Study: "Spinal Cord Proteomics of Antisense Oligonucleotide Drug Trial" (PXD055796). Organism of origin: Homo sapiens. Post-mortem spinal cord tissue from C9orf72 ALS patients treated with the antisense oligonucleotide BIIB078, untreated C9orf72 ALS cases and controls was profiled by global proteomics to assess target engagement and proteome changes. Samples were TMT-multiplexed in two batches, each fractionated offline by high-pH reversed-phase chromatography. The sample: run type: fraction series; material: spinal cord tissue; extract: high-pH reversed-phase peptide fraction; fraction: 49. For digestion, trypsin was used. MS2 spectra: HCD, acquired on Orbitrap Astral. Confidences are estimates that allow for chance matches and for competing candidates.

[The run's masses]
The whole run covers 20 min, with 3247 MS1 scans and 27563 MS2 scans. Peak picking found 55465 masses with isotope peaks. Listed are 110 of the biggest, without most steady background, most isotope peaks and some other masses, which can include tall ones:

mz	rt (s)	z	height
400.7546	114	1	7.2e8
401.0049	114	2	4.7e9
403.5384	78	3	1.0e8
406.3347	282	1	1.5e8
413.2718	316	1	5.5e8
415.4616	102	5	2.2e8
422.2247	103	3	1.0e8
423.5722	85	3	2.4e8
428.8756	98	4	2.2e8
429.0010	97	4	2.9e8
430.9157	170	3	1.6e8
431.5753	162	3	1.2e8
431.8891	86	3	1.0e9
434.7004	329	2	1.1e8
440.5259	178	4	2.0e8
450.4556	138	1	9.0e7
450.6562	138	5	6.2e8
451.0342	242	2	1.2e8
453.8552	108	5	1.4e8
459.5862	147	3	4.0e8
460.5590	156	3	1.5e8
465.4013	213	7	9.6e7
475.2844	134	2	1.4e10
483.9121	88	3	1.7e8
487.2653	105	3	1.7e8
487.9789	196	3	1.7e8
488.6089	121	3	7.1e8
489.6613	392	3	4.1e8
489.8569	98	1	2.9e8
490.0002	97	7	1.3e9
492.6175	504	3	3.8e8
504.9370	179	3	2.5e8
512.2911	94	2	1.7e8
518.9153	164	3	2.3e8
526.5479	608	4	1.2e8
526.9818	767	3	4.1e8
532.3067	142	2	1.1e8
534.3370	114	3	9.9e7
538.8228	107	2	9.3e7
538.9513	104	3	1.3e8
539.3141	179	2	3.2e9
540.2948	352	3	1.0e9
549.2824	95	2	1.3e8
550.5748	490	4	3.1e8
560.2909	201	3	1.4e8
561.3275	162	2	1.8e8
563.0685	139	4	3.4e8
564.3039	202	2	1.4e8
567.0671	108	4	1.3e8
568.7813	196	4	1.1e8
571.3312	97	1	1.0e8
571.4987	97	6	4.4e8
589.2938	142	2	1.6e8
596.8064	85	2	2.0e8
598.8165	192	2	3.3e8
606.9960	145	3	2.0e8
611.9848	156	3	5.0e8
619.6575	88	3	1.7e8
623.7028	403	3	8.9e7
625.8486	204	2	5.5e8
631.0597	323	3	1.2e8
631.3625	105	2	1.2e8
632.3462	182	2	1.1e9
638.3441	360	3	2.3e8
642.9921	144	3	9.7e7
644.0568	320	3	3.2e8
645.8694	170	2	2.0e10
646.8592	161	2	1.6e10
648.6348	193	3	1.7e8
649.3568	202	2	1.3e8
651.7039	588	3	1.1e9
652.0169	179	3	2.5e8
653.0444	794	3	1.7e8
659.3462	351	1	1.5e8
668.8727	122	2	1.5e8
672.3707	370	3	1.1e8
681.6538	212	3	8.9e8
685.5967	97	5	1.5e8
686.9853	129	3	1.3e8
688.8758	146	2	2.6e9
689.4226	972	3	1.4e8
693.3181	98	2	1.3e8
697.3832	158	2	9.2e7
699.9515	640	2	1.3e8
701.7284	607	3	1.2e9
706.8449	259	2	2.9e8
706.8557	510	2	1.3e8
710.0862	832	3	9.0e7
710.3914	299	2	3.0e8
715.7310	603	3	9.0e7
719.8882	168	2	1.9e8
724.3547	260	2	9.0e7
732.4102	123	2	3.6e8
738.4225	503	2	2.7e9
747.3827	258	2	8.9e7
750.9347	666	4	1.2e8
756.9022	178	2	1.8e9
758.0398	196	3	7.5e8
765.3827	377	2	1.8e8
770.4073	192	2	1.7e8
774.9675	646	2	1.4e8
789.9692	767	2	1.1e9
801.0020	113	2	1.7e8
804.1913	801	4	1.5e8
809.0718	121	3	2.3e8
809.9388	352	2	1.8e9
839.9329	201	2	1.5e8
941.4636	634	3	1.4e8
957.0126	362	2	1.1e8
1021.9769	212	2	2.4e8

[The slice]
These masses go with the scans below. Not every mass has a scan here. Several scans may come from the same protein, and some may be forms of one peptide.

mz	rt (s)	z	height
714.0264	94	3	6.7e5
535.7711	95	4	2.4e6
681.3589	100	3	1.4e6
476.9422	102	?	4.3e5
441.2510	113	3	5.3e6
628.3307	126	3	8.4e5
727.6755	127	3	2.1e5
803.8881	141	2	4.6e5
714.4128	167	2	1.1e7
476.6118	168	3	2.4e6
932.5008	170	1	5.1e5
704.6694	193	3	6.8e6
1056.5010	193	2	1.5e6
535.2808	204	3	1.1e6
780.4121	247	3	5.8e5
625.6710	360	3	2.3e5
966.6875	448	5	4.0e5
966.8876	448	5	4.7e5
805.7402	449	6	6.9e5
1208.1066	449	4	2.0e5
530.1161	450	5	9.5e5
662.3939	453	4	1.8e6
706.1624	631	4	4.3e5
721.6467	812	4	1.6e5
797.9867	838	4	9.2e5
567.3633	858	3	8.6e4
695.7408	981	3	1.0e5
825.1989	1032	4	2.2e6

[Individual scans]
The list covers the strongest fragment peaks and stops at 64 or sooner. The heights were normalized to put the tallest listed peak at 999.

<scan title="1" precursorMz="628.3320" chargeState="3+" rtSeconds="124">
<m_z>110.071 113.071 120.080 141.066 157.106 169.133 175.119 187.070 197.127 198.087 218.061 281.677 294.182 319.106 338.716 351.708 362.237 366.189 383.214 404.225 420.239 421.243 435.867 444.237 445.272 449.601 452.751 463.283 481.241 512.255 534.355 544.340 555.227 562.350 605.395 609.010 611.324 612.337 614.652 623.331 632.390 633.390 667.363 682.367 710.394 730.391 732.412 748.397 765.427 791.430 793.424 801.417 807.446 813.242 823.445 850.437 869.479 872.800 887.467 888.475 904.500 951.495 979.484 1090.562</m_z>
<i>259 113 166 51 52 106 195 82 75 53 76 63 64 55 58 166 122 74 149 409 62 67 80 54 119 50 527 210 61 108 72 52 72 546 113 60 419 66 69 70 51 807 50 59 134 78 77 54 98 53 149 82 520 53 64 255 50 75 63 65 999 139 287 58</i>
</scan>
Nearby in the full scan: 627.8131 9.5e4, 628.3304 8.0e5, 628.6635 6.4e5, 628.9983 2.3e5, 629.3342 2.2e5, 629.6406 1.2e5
Annotation: 175.12 = y1 +R; 383.21 = y3 +HA; 512.26 = y4 +E; 611.32 = y5 +V; 710.39 = y6 +V; 807.45 = y7 +P; 404.23 = y7^2+; 904.50 = y8 +P; 452.75 = y8^2+; 1090.56 = y10 +GE; 362.24 = b1 +[+304.2071]-G; 463.28 = b2 +T; 562.35 = b3 +V; 633.39 = b4 +A; 793.42 = b5 +C[+57.0215]; 850.44 = b6 +G; 979.48 = b7 +E; 366.19 = y3-17; 887.47 = y8-17; 444.24 = y8-17^2+; 445.27 = b2-18; 544.34 = b3-18; 534.36 = a3; 605.40 = a4; 765.43 = a5; 169.13 = int PV-28; 187.07 = int GE; 197.13 = int PV; 218.06 = int C[+57.0215]G; 294.18 = int PPV; 110.07 = immonium H; 888.48 = y8-17 iso1
Suggested sequence: [+304.2071]-GTVAC[+57.0215]GEPPVVEHAR (prob. 99%)

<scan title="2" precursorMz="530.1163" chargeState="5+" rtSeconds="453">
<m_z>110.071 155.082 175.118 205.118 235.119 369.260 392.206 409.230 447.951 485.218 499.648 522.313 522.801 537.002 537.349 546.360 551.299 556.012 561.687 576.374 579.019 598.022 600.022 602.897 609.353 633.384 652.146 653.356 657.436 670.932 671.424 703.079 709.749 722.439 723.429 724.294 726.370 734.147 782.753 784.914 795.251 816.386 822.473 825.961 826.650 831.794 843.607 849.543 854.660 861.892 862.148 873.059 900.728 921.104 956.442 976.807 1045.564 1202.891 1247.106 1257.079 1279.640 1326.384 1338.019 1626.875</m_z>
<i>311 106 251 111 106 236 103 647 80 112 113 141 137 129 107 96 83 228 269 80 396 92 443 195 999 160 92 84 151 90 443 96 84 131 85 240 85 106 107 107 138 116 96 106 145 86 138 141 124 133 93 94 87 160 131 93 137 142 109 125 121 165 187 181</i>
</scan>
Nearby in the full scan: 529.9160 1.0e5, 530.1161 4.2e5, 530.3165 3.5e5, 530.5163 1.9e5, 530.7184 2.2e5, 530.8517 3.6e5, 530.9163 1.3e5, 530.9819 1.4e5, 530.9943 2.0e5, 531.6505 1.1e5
Annotation: 175.12 = y1 +R; 409.23 = y3 +PH; 205.12 = y3^2+; 522.31 = y4 +L; 609.35 = y5 +S; 653.36 = y12^2+; 369.26 = b1^2+ +[+304.2071]-K[+304.2071]; 546.36 = b5^2+; 602.90 = b6^2+ +L; 671.42 = b7^2+ +H; 447.95 = b7^3+; 537.00 = b10^3+ +PGL; 556.01 = b11^3+ +G; 392.21 = y3-17; 537.35 = b5-18^2+; 155.08 = int PG; 235.12 = int HP; 485.22 = int PGLGC[+57.0215]; 110.07 = immonium H
Suggested sequence: [+304.2071]-K[+304.2071]PIGSLHPGLGC[+57.0215]VLSLPHR (prob. 99%)

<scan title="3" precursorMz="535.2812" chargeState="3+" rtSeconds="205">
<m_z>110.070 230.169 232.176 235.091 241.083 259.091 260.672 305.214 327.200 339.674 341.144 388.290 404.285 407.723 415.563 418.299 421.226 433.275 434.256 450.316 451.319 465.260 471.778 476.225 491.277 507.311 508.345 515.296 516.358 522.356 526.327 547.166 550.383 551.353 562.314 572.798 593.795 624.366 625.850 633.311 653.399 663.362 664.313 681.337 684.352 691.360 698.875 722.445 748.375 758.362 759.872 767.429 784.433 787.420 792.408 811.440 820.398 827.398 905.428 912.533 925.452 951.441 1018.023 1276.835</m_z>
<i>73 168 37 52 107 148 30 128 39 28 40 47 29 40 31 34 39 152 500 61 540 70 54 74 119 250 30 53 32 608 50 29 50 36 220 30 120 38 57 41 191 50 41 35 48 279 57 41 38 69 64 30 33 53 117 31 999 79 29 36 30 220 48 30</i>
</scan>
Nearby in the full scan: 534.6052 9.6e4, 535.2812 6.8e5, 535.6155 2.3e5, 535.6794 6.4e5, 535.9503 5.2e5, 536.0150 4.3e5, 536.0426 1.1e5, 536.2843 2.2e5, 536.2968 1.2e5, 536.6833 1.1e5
Annotation: 451.32 = y1 +K[+304.2071]; 522.36 = y2 +A; 653.40 = y3 +M; 327.20 = y3^2+; 784.43 = y4 +M; 433.28 = b1 +[+304.2071]-Q; 562.31 = b2 +E; 691.36 = b3 +E; 820.40 = b4 +E; 951.44 = b5 +M; 663.36 = a3; 792.41 = a4; 241.08 = int EE-18; 259.09 = int EE; 305.21 = intact tag
Suggested sequence: [+304.2071]-QEEEMMAK[+304.2071] (prob. 99%)

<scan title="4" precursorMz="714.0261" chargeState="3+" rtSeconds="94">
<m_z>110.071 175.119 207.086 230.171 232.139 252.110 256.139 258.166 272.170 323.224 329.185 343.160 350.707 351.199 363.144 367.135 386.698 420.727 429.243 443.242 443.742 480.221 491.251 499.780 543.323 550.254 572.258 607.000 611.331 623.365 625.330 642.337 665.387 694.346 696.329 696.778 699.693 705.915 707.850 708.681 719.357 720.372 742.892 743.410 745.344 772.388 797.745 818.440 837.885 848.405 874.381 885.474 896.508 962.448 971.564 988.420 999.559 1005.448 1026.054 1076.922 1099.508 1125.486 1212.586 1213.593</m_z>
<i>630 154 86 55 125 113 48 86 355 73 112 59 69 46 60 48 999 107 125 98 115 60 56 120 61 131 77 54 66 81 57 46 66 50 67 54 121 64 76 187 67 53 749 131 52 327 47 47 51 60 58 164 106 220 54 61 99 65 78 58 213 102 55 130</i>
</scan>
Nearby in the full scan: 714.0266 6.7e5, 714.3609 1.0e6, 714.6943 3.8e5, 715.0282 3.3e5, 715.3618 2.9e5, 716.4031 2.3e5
Annotation: 175.12 = y1 +R; 232.14 = y2 +G; 1005.45 = y8; 543.32 = b2 +[+304.2071]-TH; 329.19 = b3^2+ +N; 772.39 = b4 +D; 386.70 = b4^2+; 885.47 = b5 +I; 443.24 = b5^2+; 499.78 = b6^2+ +I; 625.33 = b8^2+ +HN; 745.34 = y6-17; 874.38 = y7-17; 988.42 = y8-17; 1125.49 = y9-17; 343.16 = int NDI; 367.14 = int HND; 480.22 = int HNDI; 110.07 = immonium H
Suggested sequence: [+304.2071]-THNDIIHNENMRQ[+0.9840]GR (prob. 65%) / [+304.2071]-THNDIIHNEN[+0.9840]MRQGR (prob. 25%) / [+304.2071]-THNDIIHNENMR[+0.9840]QGR (prob. 5%)

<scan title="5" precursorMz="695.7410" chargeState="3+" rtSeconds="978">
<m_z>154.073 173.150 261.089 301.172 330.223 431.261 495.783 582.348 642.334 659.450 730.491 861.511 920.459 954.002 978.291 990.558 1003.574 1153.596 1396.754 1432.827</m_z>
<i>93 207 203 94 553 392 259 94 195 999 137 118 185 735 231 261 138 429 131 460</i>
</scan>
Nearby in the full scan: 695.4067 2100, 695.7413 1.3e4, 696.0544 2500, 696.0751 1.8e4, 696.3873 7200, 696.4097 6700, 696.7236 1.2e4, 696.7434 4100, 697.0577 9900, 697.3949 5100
Annotation: 659.45 = b3 +[+304.2071]-LQL; 730.49 = b4 +A; 861.51 = b5 +M; 990.56 = b6 +E
Suggested sequence: [+304.2071]-LQLAMEMVGFLPK[+304.2071] (prob. 90%)

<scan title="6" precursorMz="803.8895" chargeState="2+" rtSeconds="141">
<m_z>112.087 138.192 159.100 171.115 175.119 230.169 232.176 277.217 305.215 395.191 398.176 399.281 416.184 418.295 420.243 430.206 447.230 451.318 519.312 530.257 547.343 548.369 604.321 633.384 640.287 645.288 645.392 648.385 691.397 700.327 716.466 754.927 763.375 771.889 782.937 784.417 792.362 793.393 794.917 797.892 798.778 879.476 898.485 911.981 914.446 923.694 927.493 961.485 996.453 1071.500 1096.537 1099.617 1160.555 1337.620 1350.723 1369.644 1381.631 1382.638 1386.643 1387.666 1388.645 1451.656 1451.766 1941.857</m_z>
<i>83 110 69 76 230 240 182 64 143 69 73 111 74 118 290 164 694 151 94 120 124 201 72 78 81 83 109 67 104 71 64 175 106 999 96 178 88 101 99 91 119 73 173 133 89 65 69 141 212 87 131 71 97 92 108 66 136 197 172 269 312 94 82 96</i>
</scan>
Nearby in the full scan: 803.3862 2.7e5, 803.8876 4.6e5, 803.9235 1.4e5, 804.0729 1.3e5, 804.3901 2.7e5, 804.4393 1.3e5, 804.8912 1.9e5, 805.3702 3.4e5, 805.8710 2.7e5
Annotation: 175.12 = y1 +R; 447.23 = y4 +GTN; 418.30 = b1 +[+304.2071]-I; 547.34 = b2 +E; 648.39 = b3 +T; 898.49 = b5 +SY; 1160.56 = b7 +M[+15.9949]D; 430.21 = y4-17; 771.89 = precursor-64^2+; 112.09 = immonium R-17; 305.22 = intact tag
Suggested sequence: [+304.2071]-IETSYM[+15.9949]DGTNR (prob. 99%)

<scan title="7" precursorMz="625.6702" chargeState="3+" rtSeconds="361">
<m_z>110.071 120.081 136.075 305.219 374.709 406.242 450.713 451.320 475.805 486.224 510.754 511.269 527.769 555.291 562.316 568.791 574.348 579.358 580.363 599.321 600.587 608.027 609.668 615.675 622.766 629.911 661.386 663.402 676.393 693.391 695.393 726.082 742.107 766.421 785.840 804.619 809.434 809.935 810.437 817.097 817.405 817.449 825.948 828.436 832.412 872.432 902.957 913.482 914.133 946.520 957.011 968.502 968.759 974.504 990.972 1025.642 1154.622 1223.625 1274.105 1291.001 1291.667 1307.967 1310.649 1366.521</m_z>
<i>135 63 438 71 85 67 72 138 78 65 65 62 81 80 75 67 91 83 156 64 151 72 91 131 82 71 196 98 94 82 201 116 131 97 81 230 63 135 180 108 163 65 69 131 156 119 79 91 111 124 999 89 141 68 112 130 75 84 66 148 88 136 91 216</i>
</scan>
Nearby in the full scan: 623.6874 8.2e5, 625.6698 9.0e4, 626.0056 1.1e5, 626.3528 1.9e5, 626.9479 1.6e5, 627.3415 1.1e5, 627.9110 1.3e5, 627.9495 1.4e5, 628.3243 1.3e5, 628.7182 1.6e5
Annotation: 451.32 = y1 +K[+304.2071]; 580.36 = y2 +E; 695.39 = y3 +D; 766.42 = y4 +A; 562.32 = b3 +[+304.2071]-AEG; 661.39 = b4 +V; 946.52 = b7 +IDG; 374.71 = y4-18^2+; 968.50 = y6-18; 136.08 = immonium Y
Suggested sequence: [+304.2071]-AEGVIDGYADEK[+304.2071] (prob. 99%)

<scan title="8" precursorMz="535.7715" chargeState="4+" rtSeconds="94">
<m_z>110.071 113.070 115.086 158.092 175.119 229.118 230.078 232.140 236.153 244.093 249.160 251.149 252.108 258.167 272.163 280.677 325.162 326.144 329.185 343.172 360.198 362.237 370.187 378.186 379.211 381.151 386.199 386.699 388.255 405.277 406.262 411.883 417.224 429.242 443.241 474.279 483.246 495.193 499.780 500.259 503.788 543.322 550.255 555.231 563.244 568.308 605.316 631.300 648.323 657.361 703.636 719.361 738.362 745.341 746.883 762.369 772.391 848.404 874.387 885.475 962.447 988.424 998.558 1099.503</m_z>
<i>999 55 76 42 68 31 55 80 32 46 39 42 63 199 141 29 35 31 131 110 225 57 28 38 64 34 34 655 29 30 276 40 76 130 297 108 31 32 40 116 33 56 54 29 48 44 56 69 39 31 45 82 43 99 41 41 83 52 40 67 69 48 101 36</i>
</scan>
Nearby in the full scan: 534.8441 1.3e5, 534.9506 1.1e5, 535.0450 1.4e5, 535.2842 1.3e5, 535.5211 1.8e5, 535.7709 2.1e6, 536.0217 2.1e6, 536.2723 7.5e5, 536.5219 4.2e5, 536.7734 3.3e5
Annotation: 175.12 = y1 +R; 232.14 = y2 +G; 360.20 = y3 +Q; 648.32 = y5 +MR[+0.9840]; 762.37 = y6 +N; 406.26 = b1 +[+304.2071]-T; 543.32 = b2 +H; 272.16 = b2^2+; 657.36 = b3 +N; 329.19 = b3^2+; 772.39 = b4 +D; 386.70 = b4^2+; 885.48 = b5 +I; 443.24 = b5^2+; 998.56 = b6 +I; 499.78 = b6^2+; 568.31 = b7^2+ +H; 379.21 = b7^3+; 417.22 = b8^3+ +N; 746.88 = b10^2+ +EN; 158.09 = y1-17; 343.17 = y3-17; 500.26 = y4-17; 631.30 = y5-17; 745.34 = y6-17; 874.39 = y7-17; 988.42 = y8-17; 563.24 = y9-17^2+; 378.19 = b4-17^2+; 738.36 = b10-17^2+; 229.12 = int DI; 230.08 = int ND; 244.09 = int NE; 251.15 = int IH; 252.11 = int HN; 381.15 = int HNE; 495.19 = int HNEN; 110.07 = immonium H
Suggested sequence: [+304.2071]-THNDIIHNENMR[+0.9840]QGR (prob. 90%)

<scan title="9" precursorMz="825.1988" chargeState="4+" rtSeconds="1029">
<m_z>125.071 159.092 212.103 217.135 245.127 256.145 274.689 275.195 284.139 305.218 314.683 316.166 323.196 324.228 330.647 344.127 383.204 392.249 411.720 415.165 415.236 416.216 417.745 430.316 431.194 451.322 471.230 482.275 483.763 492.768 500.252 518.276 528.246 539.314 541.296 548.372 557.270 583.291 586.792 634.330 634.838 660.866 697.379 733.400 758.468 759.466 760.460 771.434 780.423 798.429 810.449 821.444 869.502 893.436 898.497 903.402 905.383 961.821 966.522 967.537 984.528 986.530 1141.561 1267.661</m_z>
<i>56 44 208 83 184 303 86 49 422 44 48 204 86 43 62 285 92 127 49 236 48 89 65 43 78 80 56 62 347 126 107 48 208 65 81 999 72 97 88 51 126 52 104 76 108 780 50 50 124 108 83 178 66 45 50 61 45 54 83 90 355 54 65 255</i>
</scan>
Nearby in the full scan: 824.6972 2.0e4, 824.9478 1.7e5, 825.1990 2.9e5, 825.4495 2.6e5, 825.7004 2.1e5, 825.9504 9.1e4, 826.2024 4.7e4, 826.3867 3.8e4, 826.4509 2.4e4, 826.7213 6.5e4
Annotation: 451.32 = y1 +K[+304.2071]; 548.37 = y2 +P; 274.69 = y2^2+; 759.47 = y4 +PN; 392.25 = b1 +[+304.2071]-S; 539.31 = b2 +F; 697.38 = b4 +GT; 798.43 = b5 +T; 984.53 = b7 +VS; 1267.66 = b9 +PW; 323.20 = y3-17^2+; 780.42 = b5-18; 966.52 = b7-18; 316.17 = int ALM; 344.13 = int PMD; 383.20 = int PWV; 415.17 = int PMDA; 431.19 = int MDAL; 482.28 = int PWVV; 528.25 = int PMDAL; 159.09 = immonium W
Suggested sequence: [+304.2071]-SFGTTVSPWVVPMDALMPFAVPNPK[+304.2071] via the M+1 peak (prob. 90%)

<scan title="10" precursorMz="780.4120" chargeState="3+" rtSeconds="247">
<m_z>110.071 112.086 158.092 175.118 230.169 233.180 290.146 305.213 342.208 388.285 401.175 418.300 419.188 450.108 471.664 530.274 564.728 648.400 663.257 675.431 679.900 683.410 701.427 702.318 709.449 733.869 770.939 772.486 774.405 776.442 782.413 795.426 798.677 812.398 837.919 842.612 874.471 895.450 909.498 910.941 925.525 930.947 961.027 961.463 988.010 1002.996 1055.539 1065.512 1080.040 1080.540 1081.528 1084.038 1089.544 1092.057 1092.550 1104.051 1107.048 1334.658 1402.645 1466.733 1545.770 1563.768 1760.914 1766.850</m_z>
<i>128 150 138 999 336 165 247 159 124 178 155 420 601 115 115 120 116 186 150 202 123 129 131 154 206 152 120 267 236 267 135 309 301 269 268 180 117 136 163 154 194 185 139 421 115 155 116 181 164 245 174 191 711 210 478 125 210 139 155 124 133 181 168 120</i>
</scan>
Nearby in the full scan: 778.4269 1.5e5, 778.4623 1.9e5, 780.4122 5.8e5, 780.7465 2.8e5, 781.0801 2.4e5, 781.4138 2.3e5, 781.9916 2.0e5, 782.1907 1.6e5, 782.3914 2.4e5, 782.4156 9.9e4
Annotation: 175.12 = y1 +R; 290.15 = y2 +D; 419.19 = y3 +E; 663.26 = y5 +ED; 1466.73 = y9; 733.87 = y9^2+; 1563.77 = y10 +P; 910.94 = y12^2+ +EQ; 961.46 = y13^2+ +T; 418.30 = b1 +[+304.2071]-I; 648.40 = b3 +TE; 776.44 = b4 +Q; 961.03 = b11^2+; 158.09 = y1-17; 401.18 = y3-18; 1545.77 = y10-18; 837.92 = y11-17^2+; 701.43 = b7-17^2+; 774.41 = precursor-18^3+; 675.43 = int LK[+304.2071]E; 772.49 = int PLK[+304.2071]E; 112.09 = immonium R-17; 305.21 = intact tag
Suggested sequence: [+304.2071]-ITEQPLK[+304.2071]EEEDEDR (prob. 99%)

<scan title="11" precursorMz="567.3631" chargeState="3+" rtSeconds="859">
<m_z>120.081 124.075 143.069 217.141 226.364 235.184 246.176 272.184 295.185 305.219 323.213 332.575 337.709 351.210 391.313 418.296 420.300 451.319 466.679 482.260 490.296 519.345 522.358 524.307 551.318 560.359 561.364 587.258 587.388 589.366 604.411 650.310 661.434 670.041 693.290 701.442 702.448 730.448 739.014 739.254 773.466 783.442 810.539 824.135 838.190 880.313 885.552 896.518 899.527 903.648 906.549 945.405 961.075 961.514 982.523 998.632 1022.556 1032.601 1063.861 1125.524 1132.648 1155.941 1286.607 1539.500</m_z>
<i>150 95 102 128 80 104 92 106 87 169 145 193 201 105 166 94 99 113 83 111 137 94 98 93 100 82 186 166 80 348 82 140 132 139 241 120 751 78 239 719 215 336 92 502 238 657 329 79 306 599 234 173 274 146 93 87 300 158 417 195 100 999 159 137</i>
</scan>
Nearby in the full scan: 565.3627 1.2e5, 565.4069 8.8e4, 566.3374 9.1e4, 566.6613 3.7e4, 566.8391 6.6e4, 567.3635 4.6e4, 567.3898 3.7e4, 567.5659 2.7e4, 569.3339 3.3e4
Annotation: 587.39 = y5; 885.55 = y8 +LNA; 998.63 = y9 +L; 490.30 = b2 +[+304.2071]-QG; 589.37 = b3 +V; 702.45 = b4 +L; 561.36 = precursor-18^3+
Suggested sequence: [+304.2071]-QGVLLLNAVLTVR (prob. 90%)

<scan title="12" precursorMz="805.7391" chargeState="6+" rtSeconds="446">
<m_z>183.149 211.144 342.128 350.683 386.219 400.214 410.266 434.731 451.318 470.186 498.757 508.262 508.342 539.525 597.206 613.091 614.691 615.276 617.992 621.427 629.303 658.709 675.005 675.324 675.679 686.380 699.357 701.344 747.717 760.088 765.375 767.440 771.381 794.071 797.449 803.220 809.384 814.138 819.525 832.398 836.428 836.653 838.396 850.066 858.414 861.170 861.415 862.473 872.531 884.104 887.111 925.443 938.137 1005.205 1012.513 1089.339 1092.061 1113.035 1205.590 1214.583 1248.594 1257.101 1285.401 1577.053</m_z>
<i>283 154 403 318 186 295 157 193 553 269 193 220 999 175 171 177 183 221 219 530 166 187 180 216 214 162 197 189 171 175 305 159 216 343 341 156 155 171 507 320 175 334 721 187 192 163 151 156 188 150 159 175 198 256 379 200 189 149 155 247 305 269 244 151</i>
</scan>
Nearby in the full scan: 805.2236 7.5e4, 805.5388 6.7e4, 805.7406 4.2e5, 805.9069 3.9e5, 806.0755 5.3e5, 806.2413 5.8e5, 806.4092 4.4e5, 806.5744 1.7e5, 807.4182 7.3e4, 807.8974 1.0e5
Annotation: 451.32 = y1 +K[+304.2071]; 508.34 = y2 +G; 621.43 = y3 +L; 819.53 = y5 +PT; 410.27 = y5^2+; 350.68 = b3^2+ +[+304.2071]-HEE; 400.21 = b4^2+ +V; 797.45 = b8^2+; 617.99 = b10^3+ +EE; 1012.51 = b12^2+ +GD; 809.38 = b16^3+; 1257.10 = b17^2+ +S; 838.40 = b17^3+; 686.38 = y10-18^2+; 434.73 = b5-18^2+; 498.76 = b6-18^2+; 1248.59 = b17-17^2+; 342.13 = int PDE; 470.19 = int PDEQ
Suggested sequence: [+304.2071]-HEEVSQFK[+304.2071]EEGDASEDSPLSSASSQAVTPDEQPTLGK[+304.2071] (prob. 90%)

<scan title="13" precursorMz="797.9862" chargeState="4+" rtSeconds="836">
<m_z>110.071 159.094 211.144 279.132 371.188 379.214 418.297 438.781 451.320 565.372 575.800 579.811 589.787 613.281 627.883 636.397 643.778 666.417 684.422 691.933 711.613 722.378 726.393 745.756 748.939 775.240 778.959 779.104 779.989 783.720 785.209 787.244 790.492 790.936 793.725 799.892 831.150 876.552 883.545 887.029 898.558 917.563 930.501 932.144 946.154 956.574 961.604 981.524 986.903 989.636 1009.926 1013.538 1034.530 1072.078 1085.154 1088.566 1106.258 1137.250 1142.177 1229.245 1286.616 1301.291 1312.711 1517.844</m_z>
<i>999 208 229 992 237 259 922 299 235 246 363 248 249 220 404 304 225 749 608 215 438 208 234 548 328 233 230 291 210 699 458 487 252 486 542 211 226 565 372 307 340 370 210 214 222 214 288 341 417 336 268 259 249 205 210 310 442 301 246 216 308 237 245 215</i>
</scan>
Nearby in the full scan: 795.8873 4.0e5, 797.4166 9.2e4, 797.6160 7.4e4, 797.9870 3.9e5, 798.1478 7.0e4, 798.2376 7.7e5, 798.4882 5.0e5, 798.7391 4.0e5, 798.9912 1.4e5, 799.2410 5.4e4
Annotation: 279.13 = y2 +PY; 790.49 = y8^2+; 418.30 = b1 +[+304.2071]-I; 565.37 = b2 +F; 666.42 = b3 +T; 876.55 = b5 +PL; 989.64 = b6 +L; 627.88 = b8^2+ +HQ; 684.42 = b9^2+ +I; 748.94 = b10^2+ +E; 793.73 = precursor-17^4+; 110.07 = immonium H
Suggested sequence: [+304.2071]-IFTPLLHQIELEK[+304.2071]PK[+304.2071]PIPY (prob. 99%)

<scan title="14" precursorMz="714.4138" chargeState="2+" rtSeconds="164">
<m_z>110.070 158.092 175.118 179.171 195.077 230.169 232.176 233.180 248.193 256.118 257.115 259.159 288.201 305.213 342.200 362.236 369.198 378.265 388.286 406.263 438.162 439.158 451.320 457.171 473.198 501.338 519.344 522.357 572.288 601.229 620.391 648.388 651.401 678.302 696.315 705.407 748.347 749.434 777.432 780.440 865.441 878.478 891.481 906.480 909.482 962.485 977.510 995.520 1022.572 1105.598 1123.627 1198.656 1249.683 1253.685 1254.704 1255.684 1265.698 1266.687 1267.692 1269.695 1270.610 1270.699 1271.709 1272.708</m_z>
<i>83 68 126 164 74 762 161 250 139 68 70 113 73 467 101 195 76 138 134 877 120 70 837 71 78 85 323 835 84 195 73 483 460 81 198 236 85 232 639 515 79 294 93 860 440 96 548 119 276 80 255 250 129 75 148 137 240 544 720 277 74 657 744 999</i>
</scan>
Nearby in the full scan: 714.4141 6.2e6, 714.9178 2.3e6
Annotation: 451.32 = y1 +K[+304.2071]; 522.36 = y2 +A; 651.40 = y3 +E; 780.44 = y4 +E; 909.48 = y5 +E; 1022.57 = y6 +L; 406.26 = b1 +[+304.2071]-T; 519.34 = b2 +L; 648.39 = b3 +E; 777.43 = b4 +E; 906.48 = b5 +E; 977.51 = b6 +A; 891.48 = y5-18; 501.34 = b2-18; 378.27 = a1; 620.39 = a3; 749.43 = a4; 878.48 = a5; 705.41 = precursor-18^2+; 305.21 = intact tag
Suggested sequence: [+304.2071]-TLEEEAK[+304.2071] (prob. 99%)

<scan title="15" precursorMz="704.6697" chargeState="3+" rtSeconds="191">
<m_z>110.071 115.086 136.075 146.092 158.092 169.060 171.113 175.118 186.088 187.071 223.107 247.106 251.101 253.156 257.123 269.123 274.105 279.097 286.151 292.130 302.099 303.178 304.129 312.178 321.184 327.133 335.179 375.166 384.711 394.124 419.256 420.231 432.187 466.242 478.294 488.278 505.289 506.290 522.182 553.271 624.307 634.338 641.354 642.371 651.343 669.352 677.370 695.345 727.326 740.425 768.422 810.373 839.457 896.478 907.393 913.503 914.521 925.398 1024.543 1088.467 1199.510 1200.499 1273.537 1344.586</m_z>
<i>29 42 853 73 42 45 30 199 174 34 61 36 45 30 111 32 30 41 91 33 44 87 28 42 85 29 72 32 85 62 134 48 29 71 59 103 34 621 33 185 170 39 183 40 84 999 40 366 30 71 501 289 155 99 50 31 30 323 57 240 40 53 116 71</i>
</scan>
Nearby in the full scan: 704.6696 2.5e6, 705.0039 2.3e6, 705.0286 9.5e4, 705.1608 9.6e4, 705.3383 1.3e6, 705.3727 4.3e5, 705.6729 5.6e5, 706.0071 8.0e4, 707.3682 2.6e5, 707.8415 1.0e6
Annotation: 175.12 = y1 +R; 303.18 = y2 +Q; 466.24 = y3 +Y; 553.27 = y4 +S; 624.31 = y5 +A; 695.35 = y6 +A; 810.37 = y7 +D; 925.40 = y8 +D; 1088.47 = y9 +Y; 1273.54 = y11 +GQ; 1344.59 = y12 +A; 419.26 = b1 +[+304.2071]-N; 506.29 = b2 +S; 669.35 = b3 +Y; 768.42 = b4 +V; 839.46 = b5 +A; 896.48 = b6 +G; 1024.54 = b7 +Q; 158.09 = y1-17; 286.15 = y2-17; 907.39 = y8-18; 1199.51 = y10-17; 488.28 = b2-18; 651.34 = b3-18; 478.29 = a2; 641.35 = a3; 740.43 = a4; 171.11 = int VA; 186.09 = int GQ; 187.07 = int DA; 223.11 = int SY-28; 251.10 = int SY; 257.12 = int AGQ; 279.10 = int YD; 292.13 = int QY; 302.10 = int DDA; 394.12 = int YDD; 522.18 = int QYDD; 136.08 = immonium Y
Suggested sequence: [+304.2071]-NSYVAGQYDDAASYQR (prob. 99%)

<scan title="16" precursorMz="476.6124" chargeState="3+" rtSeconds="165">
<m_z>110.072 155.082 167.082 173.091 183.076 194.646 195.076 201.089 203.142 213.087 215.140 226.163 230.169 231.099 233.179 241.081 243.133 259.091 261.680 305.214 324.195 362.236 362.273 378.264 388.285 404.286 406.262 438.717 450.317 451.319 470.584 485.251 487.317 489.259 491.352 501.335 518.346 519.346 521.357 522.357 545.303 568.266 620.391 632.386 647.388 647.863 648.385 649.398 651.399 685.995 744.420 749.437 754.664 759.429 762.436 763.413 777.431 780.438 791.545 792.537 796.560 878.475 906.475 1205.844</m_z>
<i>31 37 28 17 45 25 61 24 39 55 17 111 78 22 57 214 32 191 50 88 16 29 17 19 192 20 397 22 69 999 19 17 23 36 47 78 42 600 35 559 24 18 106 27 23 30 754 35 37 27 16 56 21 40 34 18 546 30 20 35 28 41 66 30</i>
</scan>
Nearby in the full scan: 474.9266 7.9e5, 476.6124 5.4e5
Same neutral mass as scan 14, at another charge and at about the same time. Recurring here: scan 14's b2, b3, b4, b5, y1, y2, y3 and y4.
Annotation: 451.32 = y1 +K[+304.2071]; 226.16 = y1^2+; 522.36 = y2 +A; 261.68 = y2^2+; 651.40 = y3 +E; 780.44 = y4 +E; 406.26 = b1 +[+304.2071]-T; 519.35 = b2 +L; 648.39 = b3 +E; 777.43 = b4 +E; 906.48 = b5 +E; 762.44 = y4-18; 763.41 = y4-17; 501.34 = b2-18; 378.26 = a1; 491.35 = a2; 620.39 = a3; 749.44 = a4; 878.48 = a5; 215.14 = int LE-28; 231.10 = int EE-28; 241.08 = int EE-18; 243.13 = int LE; 259.09 = int EE; 305.21 = intact tag
Suggested sequence: [+304.2071]-TLEEEAK[+304.2071] (prob. 95%)

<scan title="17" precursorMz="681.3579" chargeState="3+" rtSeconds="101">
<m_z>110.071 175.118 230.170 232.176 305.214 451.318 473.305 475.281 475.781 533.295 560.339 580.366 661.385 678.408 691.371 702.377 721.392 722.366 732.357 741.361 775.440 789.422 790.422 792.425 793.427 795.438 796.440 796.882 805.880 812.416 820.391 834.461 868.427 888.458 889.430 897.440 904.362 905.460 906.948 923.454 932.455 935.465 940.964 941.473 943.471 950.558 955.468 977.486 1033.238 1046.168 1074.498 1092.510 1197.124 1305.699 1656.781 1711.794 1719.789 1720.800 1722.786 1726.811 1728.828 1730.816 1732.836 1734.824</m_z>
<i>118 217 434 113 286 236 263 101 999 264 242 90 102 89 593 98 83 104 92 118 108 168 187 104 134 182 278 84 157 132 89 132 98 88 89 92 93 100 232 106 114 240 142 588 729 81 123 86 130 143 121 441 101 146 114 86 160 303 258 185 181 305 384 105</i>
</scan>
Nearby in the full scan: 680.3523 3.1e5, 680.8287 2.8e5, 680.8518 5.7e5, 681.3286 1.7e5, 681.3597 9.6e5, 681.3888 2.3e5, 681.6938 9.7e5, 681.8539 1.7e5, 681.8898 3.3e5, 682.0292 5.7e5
Annotation: 451.32 = y1 +K[+304.2071]; 580.37 = y2 +E; 950.56 = y5 +VRD; 475.78 = y5^2+; 533.30 = y6^2+ +D; 473.31 = b2 +[+304.2071]-PA; 560.34 = b3 +S; 661.39 = b4 +T; 775.44 = b5 +N; 977.49 = b7 +SD; 1092.51 = b8 +D; 834.46 = y4-17; 1074.50 = b8-18; 305.21 = intact tag
Suggested sequence: [+304.2071]-PASTNSDDVRDEK[+304.2071] (prob. 99%)

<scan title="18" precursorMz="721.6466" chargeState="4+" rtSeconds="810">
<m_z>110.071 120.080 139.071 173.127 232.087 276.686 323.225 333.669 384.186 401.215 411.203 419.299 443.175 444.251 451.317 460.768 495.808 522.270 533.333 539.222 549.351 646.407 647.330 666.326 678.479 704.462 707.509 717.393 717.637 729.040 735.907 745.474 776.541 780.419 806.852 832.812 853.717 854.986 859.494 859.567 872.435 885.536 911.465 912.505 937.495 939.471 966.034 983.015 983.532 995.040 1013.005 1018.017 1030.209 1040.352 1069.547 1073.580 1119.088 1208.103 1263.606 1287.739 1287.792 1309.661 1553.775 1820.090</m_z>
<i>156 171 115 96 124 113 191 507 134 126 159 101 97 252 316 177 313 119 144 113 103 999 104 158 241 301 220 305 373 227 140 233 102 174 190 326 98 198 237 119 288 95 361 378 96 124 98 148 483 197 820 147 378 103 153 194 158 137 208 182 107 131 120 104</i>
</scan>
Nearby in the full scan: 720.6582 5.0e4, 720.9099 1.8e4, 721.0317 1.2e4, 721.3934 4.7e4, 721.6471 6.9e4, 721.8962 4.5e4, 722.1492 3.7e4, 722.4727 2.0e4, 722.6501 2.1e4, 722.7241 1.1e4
Annotation: 401.22 = y3 +PER; 666.33 = y5 +HQ; 333.67 = y5^2+; 939.47 = y16^2+; 1013.01 = y17^2+ +F; 1069.55 = y18^2+ +L; 1119.09 = y19^2+ +V; 646.41 = b3 +[+304.2071]-DLL; 745.47 = b4 +V; 384.19 = y3-17; 1287.74 = b9-18; 995.04 = b15-18^2+; 110.07 = immonium H; 120.08 = immonium F
Suggested sequence: [+304.2071]-DLLVLFGGWTRPSPYPLHQPER via the M+1 peak (prob. 90%)

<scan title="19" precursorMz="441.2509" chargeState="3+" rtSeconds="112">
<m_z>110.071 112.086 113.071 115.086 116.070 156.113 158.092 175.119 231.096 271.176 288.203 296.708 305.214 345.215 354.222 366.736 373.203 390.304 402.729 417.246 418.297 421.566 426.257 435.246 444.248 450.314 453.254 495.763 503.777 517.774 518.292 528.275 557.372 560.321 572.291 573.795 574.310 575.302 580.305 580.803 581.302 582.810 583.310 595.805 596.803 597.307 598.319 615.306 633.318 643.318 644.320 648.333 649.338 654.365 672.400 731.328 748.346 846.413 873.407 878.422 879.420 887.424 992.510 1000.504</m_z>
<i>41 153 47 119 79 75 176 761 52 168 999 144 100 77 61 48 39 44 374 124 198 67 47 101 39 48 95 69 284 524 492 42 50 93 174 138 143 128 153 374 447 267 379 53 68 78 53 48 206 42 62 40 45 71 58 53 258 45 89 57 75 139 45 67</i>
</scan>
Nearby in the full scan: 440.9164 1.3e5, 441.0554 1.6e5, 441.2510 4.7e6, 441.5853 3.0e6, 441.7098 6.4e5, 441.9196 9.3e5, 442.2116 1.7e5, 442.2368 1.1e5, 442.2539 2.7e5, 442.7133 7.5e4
Annotation: 175.12 = y1 +R; 288.20 = y2 +L; 417.25 = y3 +E; 518.29 = y4 +T; 633.32 = y5 +D; 748.35 = y6 +D; 418.30 = b1 +[+304.2071]-L; 345.22 = b3^2+ +RD; 402.73 = b4^2+ +D; 453.25 = b5^2+ +T; 517.77 = b6^2+ +E; 574.31 = b7^2+ +L; 158.09 = y1-17; 271.18 = y2-17; 615.31 = y5-18; 887.42 = y7-17; 557.37 = b2-17; 672.40 = b3-17; 444.25 = b5-18^2+; 390.30 = a1; 435.25 = precursor-18^3+; 231.10 = int TE; 112.09 = immonium R-17; 305.21 = intact tag
Suggested sequence: [+304.2071]-LRDDTELR (prob. 99%)

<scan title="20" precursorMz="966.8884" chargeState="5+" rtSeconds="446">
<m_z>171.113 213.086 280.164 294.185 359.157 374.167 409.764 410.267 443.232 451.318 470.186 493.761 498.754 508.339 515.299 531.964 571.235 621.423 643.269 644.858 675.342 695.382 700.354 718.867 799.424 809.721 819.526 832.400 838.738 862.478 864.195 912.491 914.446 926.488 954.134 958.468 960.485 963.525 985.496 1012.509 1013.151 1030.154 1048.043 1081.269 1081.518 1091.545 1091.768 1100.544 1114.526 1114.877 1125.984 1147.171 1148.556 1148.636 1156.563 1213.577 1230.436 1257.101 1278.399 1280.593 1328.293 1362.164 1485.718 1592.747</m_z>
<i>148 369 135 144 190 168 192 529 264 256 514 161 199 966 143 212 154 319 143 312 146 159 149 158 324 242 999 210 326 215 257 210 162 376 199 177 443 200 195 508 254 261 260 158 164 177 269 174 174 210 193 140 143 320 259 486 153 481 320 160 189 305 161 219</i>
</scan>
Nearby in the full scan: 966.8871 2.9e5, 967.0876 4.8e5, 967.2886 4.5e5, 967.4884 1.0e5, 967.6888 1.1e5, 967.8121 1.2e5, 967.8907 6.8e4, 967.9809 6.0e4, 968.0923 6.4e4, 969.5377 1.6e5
Annotation: 451.32 = y1 +K[+304.2071]; 508.34 = y2 +G; 621.42 = y3 +L; 819.53 = y5 +PT; 410.27 = y5^2+; 644.86 = y9^2+; 695.38 = y10^2+ +T; 700.35 = b3 +[+304.2071]-HEE; 799.42 = b4 +V; 531.96 = b8^3+; 926.49 = b10^2+ +EE; 1012.51 = b12^2+ +GD; 675.34 = b12^3+; 1048.04 = b13^2+ +A; 1091.55 = b14^2+ +S; 1213.58 = b16^2+ +ED; 1257.10 = b17^2+ +S; 1362.16 = b19^2+ +PL; 1114.53 = b26^3+; 498.75 = b6-18^2+; 171.11 = int AV; 213.09 = int PD; 374.17 = int ASSQ; 470.19 = int PDEQ
Suggested sequence: [+304.2071]-HEEVSQFK[+304.2071]EEGDASEDSPLSSASSQAVTPDEQPTLGK[+304.2071] via the M+1 peak (prob. 90%)

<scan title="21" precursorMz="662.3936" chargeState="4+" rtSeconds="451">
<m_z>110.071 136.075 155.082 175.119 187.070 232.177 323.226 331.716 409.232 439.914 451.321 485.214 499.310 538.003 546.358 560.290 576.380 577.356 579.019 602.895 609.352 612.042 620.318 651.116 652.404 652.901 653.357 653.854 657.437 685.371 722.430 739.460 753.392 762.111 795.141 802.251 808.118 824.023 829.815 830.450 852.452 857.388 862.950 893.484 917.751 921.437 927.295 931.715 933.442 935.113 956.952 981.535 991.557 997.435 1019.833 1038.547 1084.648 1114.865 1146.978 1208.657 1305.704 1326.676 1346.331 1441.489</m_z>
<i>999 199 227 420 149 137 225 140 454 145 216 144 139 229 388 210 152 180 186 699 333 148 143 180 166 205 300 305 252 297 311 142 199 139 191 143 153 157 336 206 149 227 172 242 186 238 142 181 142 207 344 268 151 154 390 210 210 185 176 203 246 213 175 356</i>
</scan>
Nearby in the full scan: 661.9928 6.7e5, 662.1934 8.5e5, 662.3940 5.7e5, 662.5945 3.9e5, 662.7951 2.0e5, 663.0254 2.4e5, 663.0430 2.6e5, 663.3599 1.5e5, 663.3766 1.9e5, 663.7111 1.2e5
Same neutral mass as scan 2, in a different charge state and at about the same time. The peaks in common include that scan's b5^2+, b6^2+, y1, y3, y5 and y12^2+.
Annotation: 175.12 = y1 +R; 409.23 = y3 +PH; 609.35 = y5 +SL; 722.43 = y6 +L; 981.54 = y8 +C[+57.0215]V; 1038.55 = y9 +G; 1208.66 = y11 +GL; 1305.70 = y12 +P; 653.36 = y12^2+; 546.36 = b5^2+; 602.90 = b6^2+ +L; 499.31 = b9^3+ +HPG; 739.46 = b9-18^2+; 485.21 = int PGLGC[+57.0215]; 110.07 = immonium H; 653.85 = y12^2+ iso1
Suggested sequence: [+304.2071]-K[+304.2071]PIGSLHPGLGC[+57.0215]VLSLPHR (prob. 99%)

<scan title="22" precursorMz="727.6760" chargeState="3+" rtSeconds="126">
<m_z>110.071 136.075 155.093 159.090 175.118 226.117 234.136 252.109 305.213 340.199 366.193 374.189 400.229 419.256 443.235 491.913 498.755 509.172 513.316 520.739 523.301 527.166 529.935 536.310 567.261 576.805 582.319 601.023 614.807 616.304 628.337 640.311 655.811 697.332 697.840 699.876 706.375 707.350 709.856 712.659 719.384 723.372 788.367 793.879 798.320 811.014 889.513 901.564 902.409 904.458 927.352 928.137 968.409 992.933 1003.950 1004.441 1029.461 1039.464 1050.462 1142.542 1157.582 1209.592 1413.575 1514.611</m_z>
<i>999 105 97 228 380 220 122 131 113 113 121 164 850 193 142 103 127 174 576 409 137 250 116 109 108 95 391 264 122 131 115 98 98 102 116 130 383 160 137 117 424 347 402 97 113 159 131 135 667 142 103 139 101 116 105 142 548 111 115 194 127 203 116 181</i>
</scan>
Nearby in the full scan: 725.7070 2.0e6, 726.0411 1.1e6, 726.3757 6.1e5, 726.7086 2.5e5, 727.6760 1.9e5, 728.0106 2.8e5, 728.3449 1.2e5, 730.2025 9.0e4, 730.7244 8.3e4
Annotation: 175.12 = y1 +R; 400.23 = y3 +PQ; 513.32 = y4 +I; 628.34 = y5 +D; 788.37 = y6 +C[+57.0215]; 902.41 = y7 +N; 1039.46 = y8 +H; 1209.59 = y10 +GL; 655.81 = y11^2+ +T; 419.26 = b1 +[+304.2071]-N; 582.32 = b2 +Y; 1029.46 = b6; 1142.54 = b7 +L; 640.31 = b8^2+ +H; 697.33 = b9^2+ +N; 1003.95 = b14^2+; 226.12 = int PQ; 252.11 = int HN; 527.17 = int HNC[+57.0215]D; 110.07 = immonium H; 136.08 = immonium Y; 305.21 = intact tag; 697.84 = b9^2+ iso1
Suggested sequence: [+304.2071]-NYC[+57.0215]ETGLHNC[+57.0215]DIPQR (prob. 99%)

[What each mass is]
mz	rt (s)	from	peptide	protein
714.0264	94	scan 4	[+304.2071]-THNDIIHNENMRQ[+0.9840]GR (site uncertain)	EZR
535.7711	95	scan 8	[+304.2071]-THNDIIHNENMR[+0.9840]QGR	EZR
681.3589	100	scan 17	[+304.2071]-PASTNSDDVRDEK[+304.2071]	G6PD
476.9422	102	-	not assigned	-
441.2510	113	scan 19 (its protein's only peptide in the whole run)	[+304.2071]-LRDDTELR	FAH (rests on one peptide)
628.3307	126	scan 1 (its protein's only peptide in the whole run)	[+304.2071]-GTVAC[+57.0215]GEPPVVEHAR	ACAN (rests on one peptide)
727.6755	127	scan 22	[+304.2071]-NYC[+57.0215]ETGLHNC[+57.0215]DIPQR	NID1
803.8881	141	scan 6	[+304.2071]-IETSYM[+15.9949]DGTNR	NID1
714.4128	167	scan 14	[+304.2071]-TLEEEAK[+304.2071]	MYH9
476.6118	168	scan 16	[+304.2071]-TLEEEAK[+304.2071]	MYH9
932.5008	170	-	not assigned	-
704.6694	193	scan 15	[+304.2071]-NSYVAGQYDDAASYQR	G6PD
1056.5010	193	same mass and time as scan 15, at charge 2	[+304.2071]-NSYVAGQYDDAASYQR	G6PD
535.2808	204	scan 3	[+304.2071]-QEEEMMAK[+304.2071]	MYH9
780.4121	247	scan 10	[+304.2071]-ITEQPLK[+304.2071]EEEDEDR	ERMN
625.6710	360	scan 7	[+304.2071]-AEGVIDGYADEK[+304.2071]	AKAP9
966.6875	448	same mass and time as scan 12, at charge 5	[+304.2071]-HEEVSQFK[+304.2071]EEGDASEDSPLSSASSQAVTPDEQPTLGK[+304.2071]	ERMN
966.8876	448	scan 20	[+304.2071]-HEEVSQFK[+304.2071]EEGDASEDSPLSSASSQAVTPDEQPTLGK[+304.2071] via the M+1 peak	ERMN
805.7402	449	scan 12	[+304.2071]-HEEVSQFK[+304.2071]EEGDASEDSPLSSASSQAVTPDEQPTLGK[+304.2071]	ERMN
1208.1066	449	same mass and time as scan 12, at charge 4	[+304.2071]-HEEVSQFK[+304.2071]EEGDASEDSPLSSASSQAVTPDEQPTLGK[+304.2071]	ERMN
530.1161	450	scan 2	[+304.2071]-K[+304.2071]PIGSLHPGLGC[+57.0215]VLSLPHR	IQSEC1
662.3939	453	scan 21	[+304.2071]-K[+304.2071]PIGSLHPGLGC[+57.0215]VLSLPHR	IQSEC1
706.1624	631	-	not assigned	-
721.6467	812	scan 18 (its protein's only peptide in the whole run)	[+304.2071]-DLLVLFGGWTRPSPYPLHQPER via the M+1 peak	FBXO42 (rests on one peptide)
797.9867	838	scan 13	[+304.2071]-IFTPLLHQIELEK[+304.2071]PK[+304.2071]PIPY	G6PD
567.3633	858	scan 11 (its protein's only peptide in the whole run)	[+304.2071]-QGVLLLNAVLTVR	UNG (rests on one peptide)
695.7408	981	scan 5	[+304.2071]-LQLAMEMVGFLPK[+304.2071]	MYO9A
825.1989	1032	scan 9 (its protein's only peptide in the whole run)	[+304.2071]-SFGTTVSPWVVPMDALMPFAVPNPK[+304.2071] via the M+1 peak	FAH (rests on one peptide)

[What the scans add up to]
- Scans 3, 14 and 16: 2 peptides of Myosin-9 (MYH9, P35579). These scans cover residues 843-850 and 1175-1181 of its 1960 residues.
- Scans 6 and 22: 2 peptides of Nidogen-1 (NID1, P14543). These scans cover residues 760-774 and 1090-1100 of its 1247 residues.
- Scans 9 and 19: 2 peptides of Fumarylacetoacetase (FAH, P16930). These scans cover residues 96-103 and 254-278 of its 419 residues.
- Scans 10, 12 and 20: 2 peptides of Ermin (ERMN, Q8TAM6). These scans cover residues 134-147 and 210-246 of its 284 residues.
- Scans 13, 15 and 17: 3 peptides of Glucose-6-phosphate 1-dehydrogenase (G6PD, P11413). These scans cover residues 105-120, 276-288 and 464-482 of its 515 residues.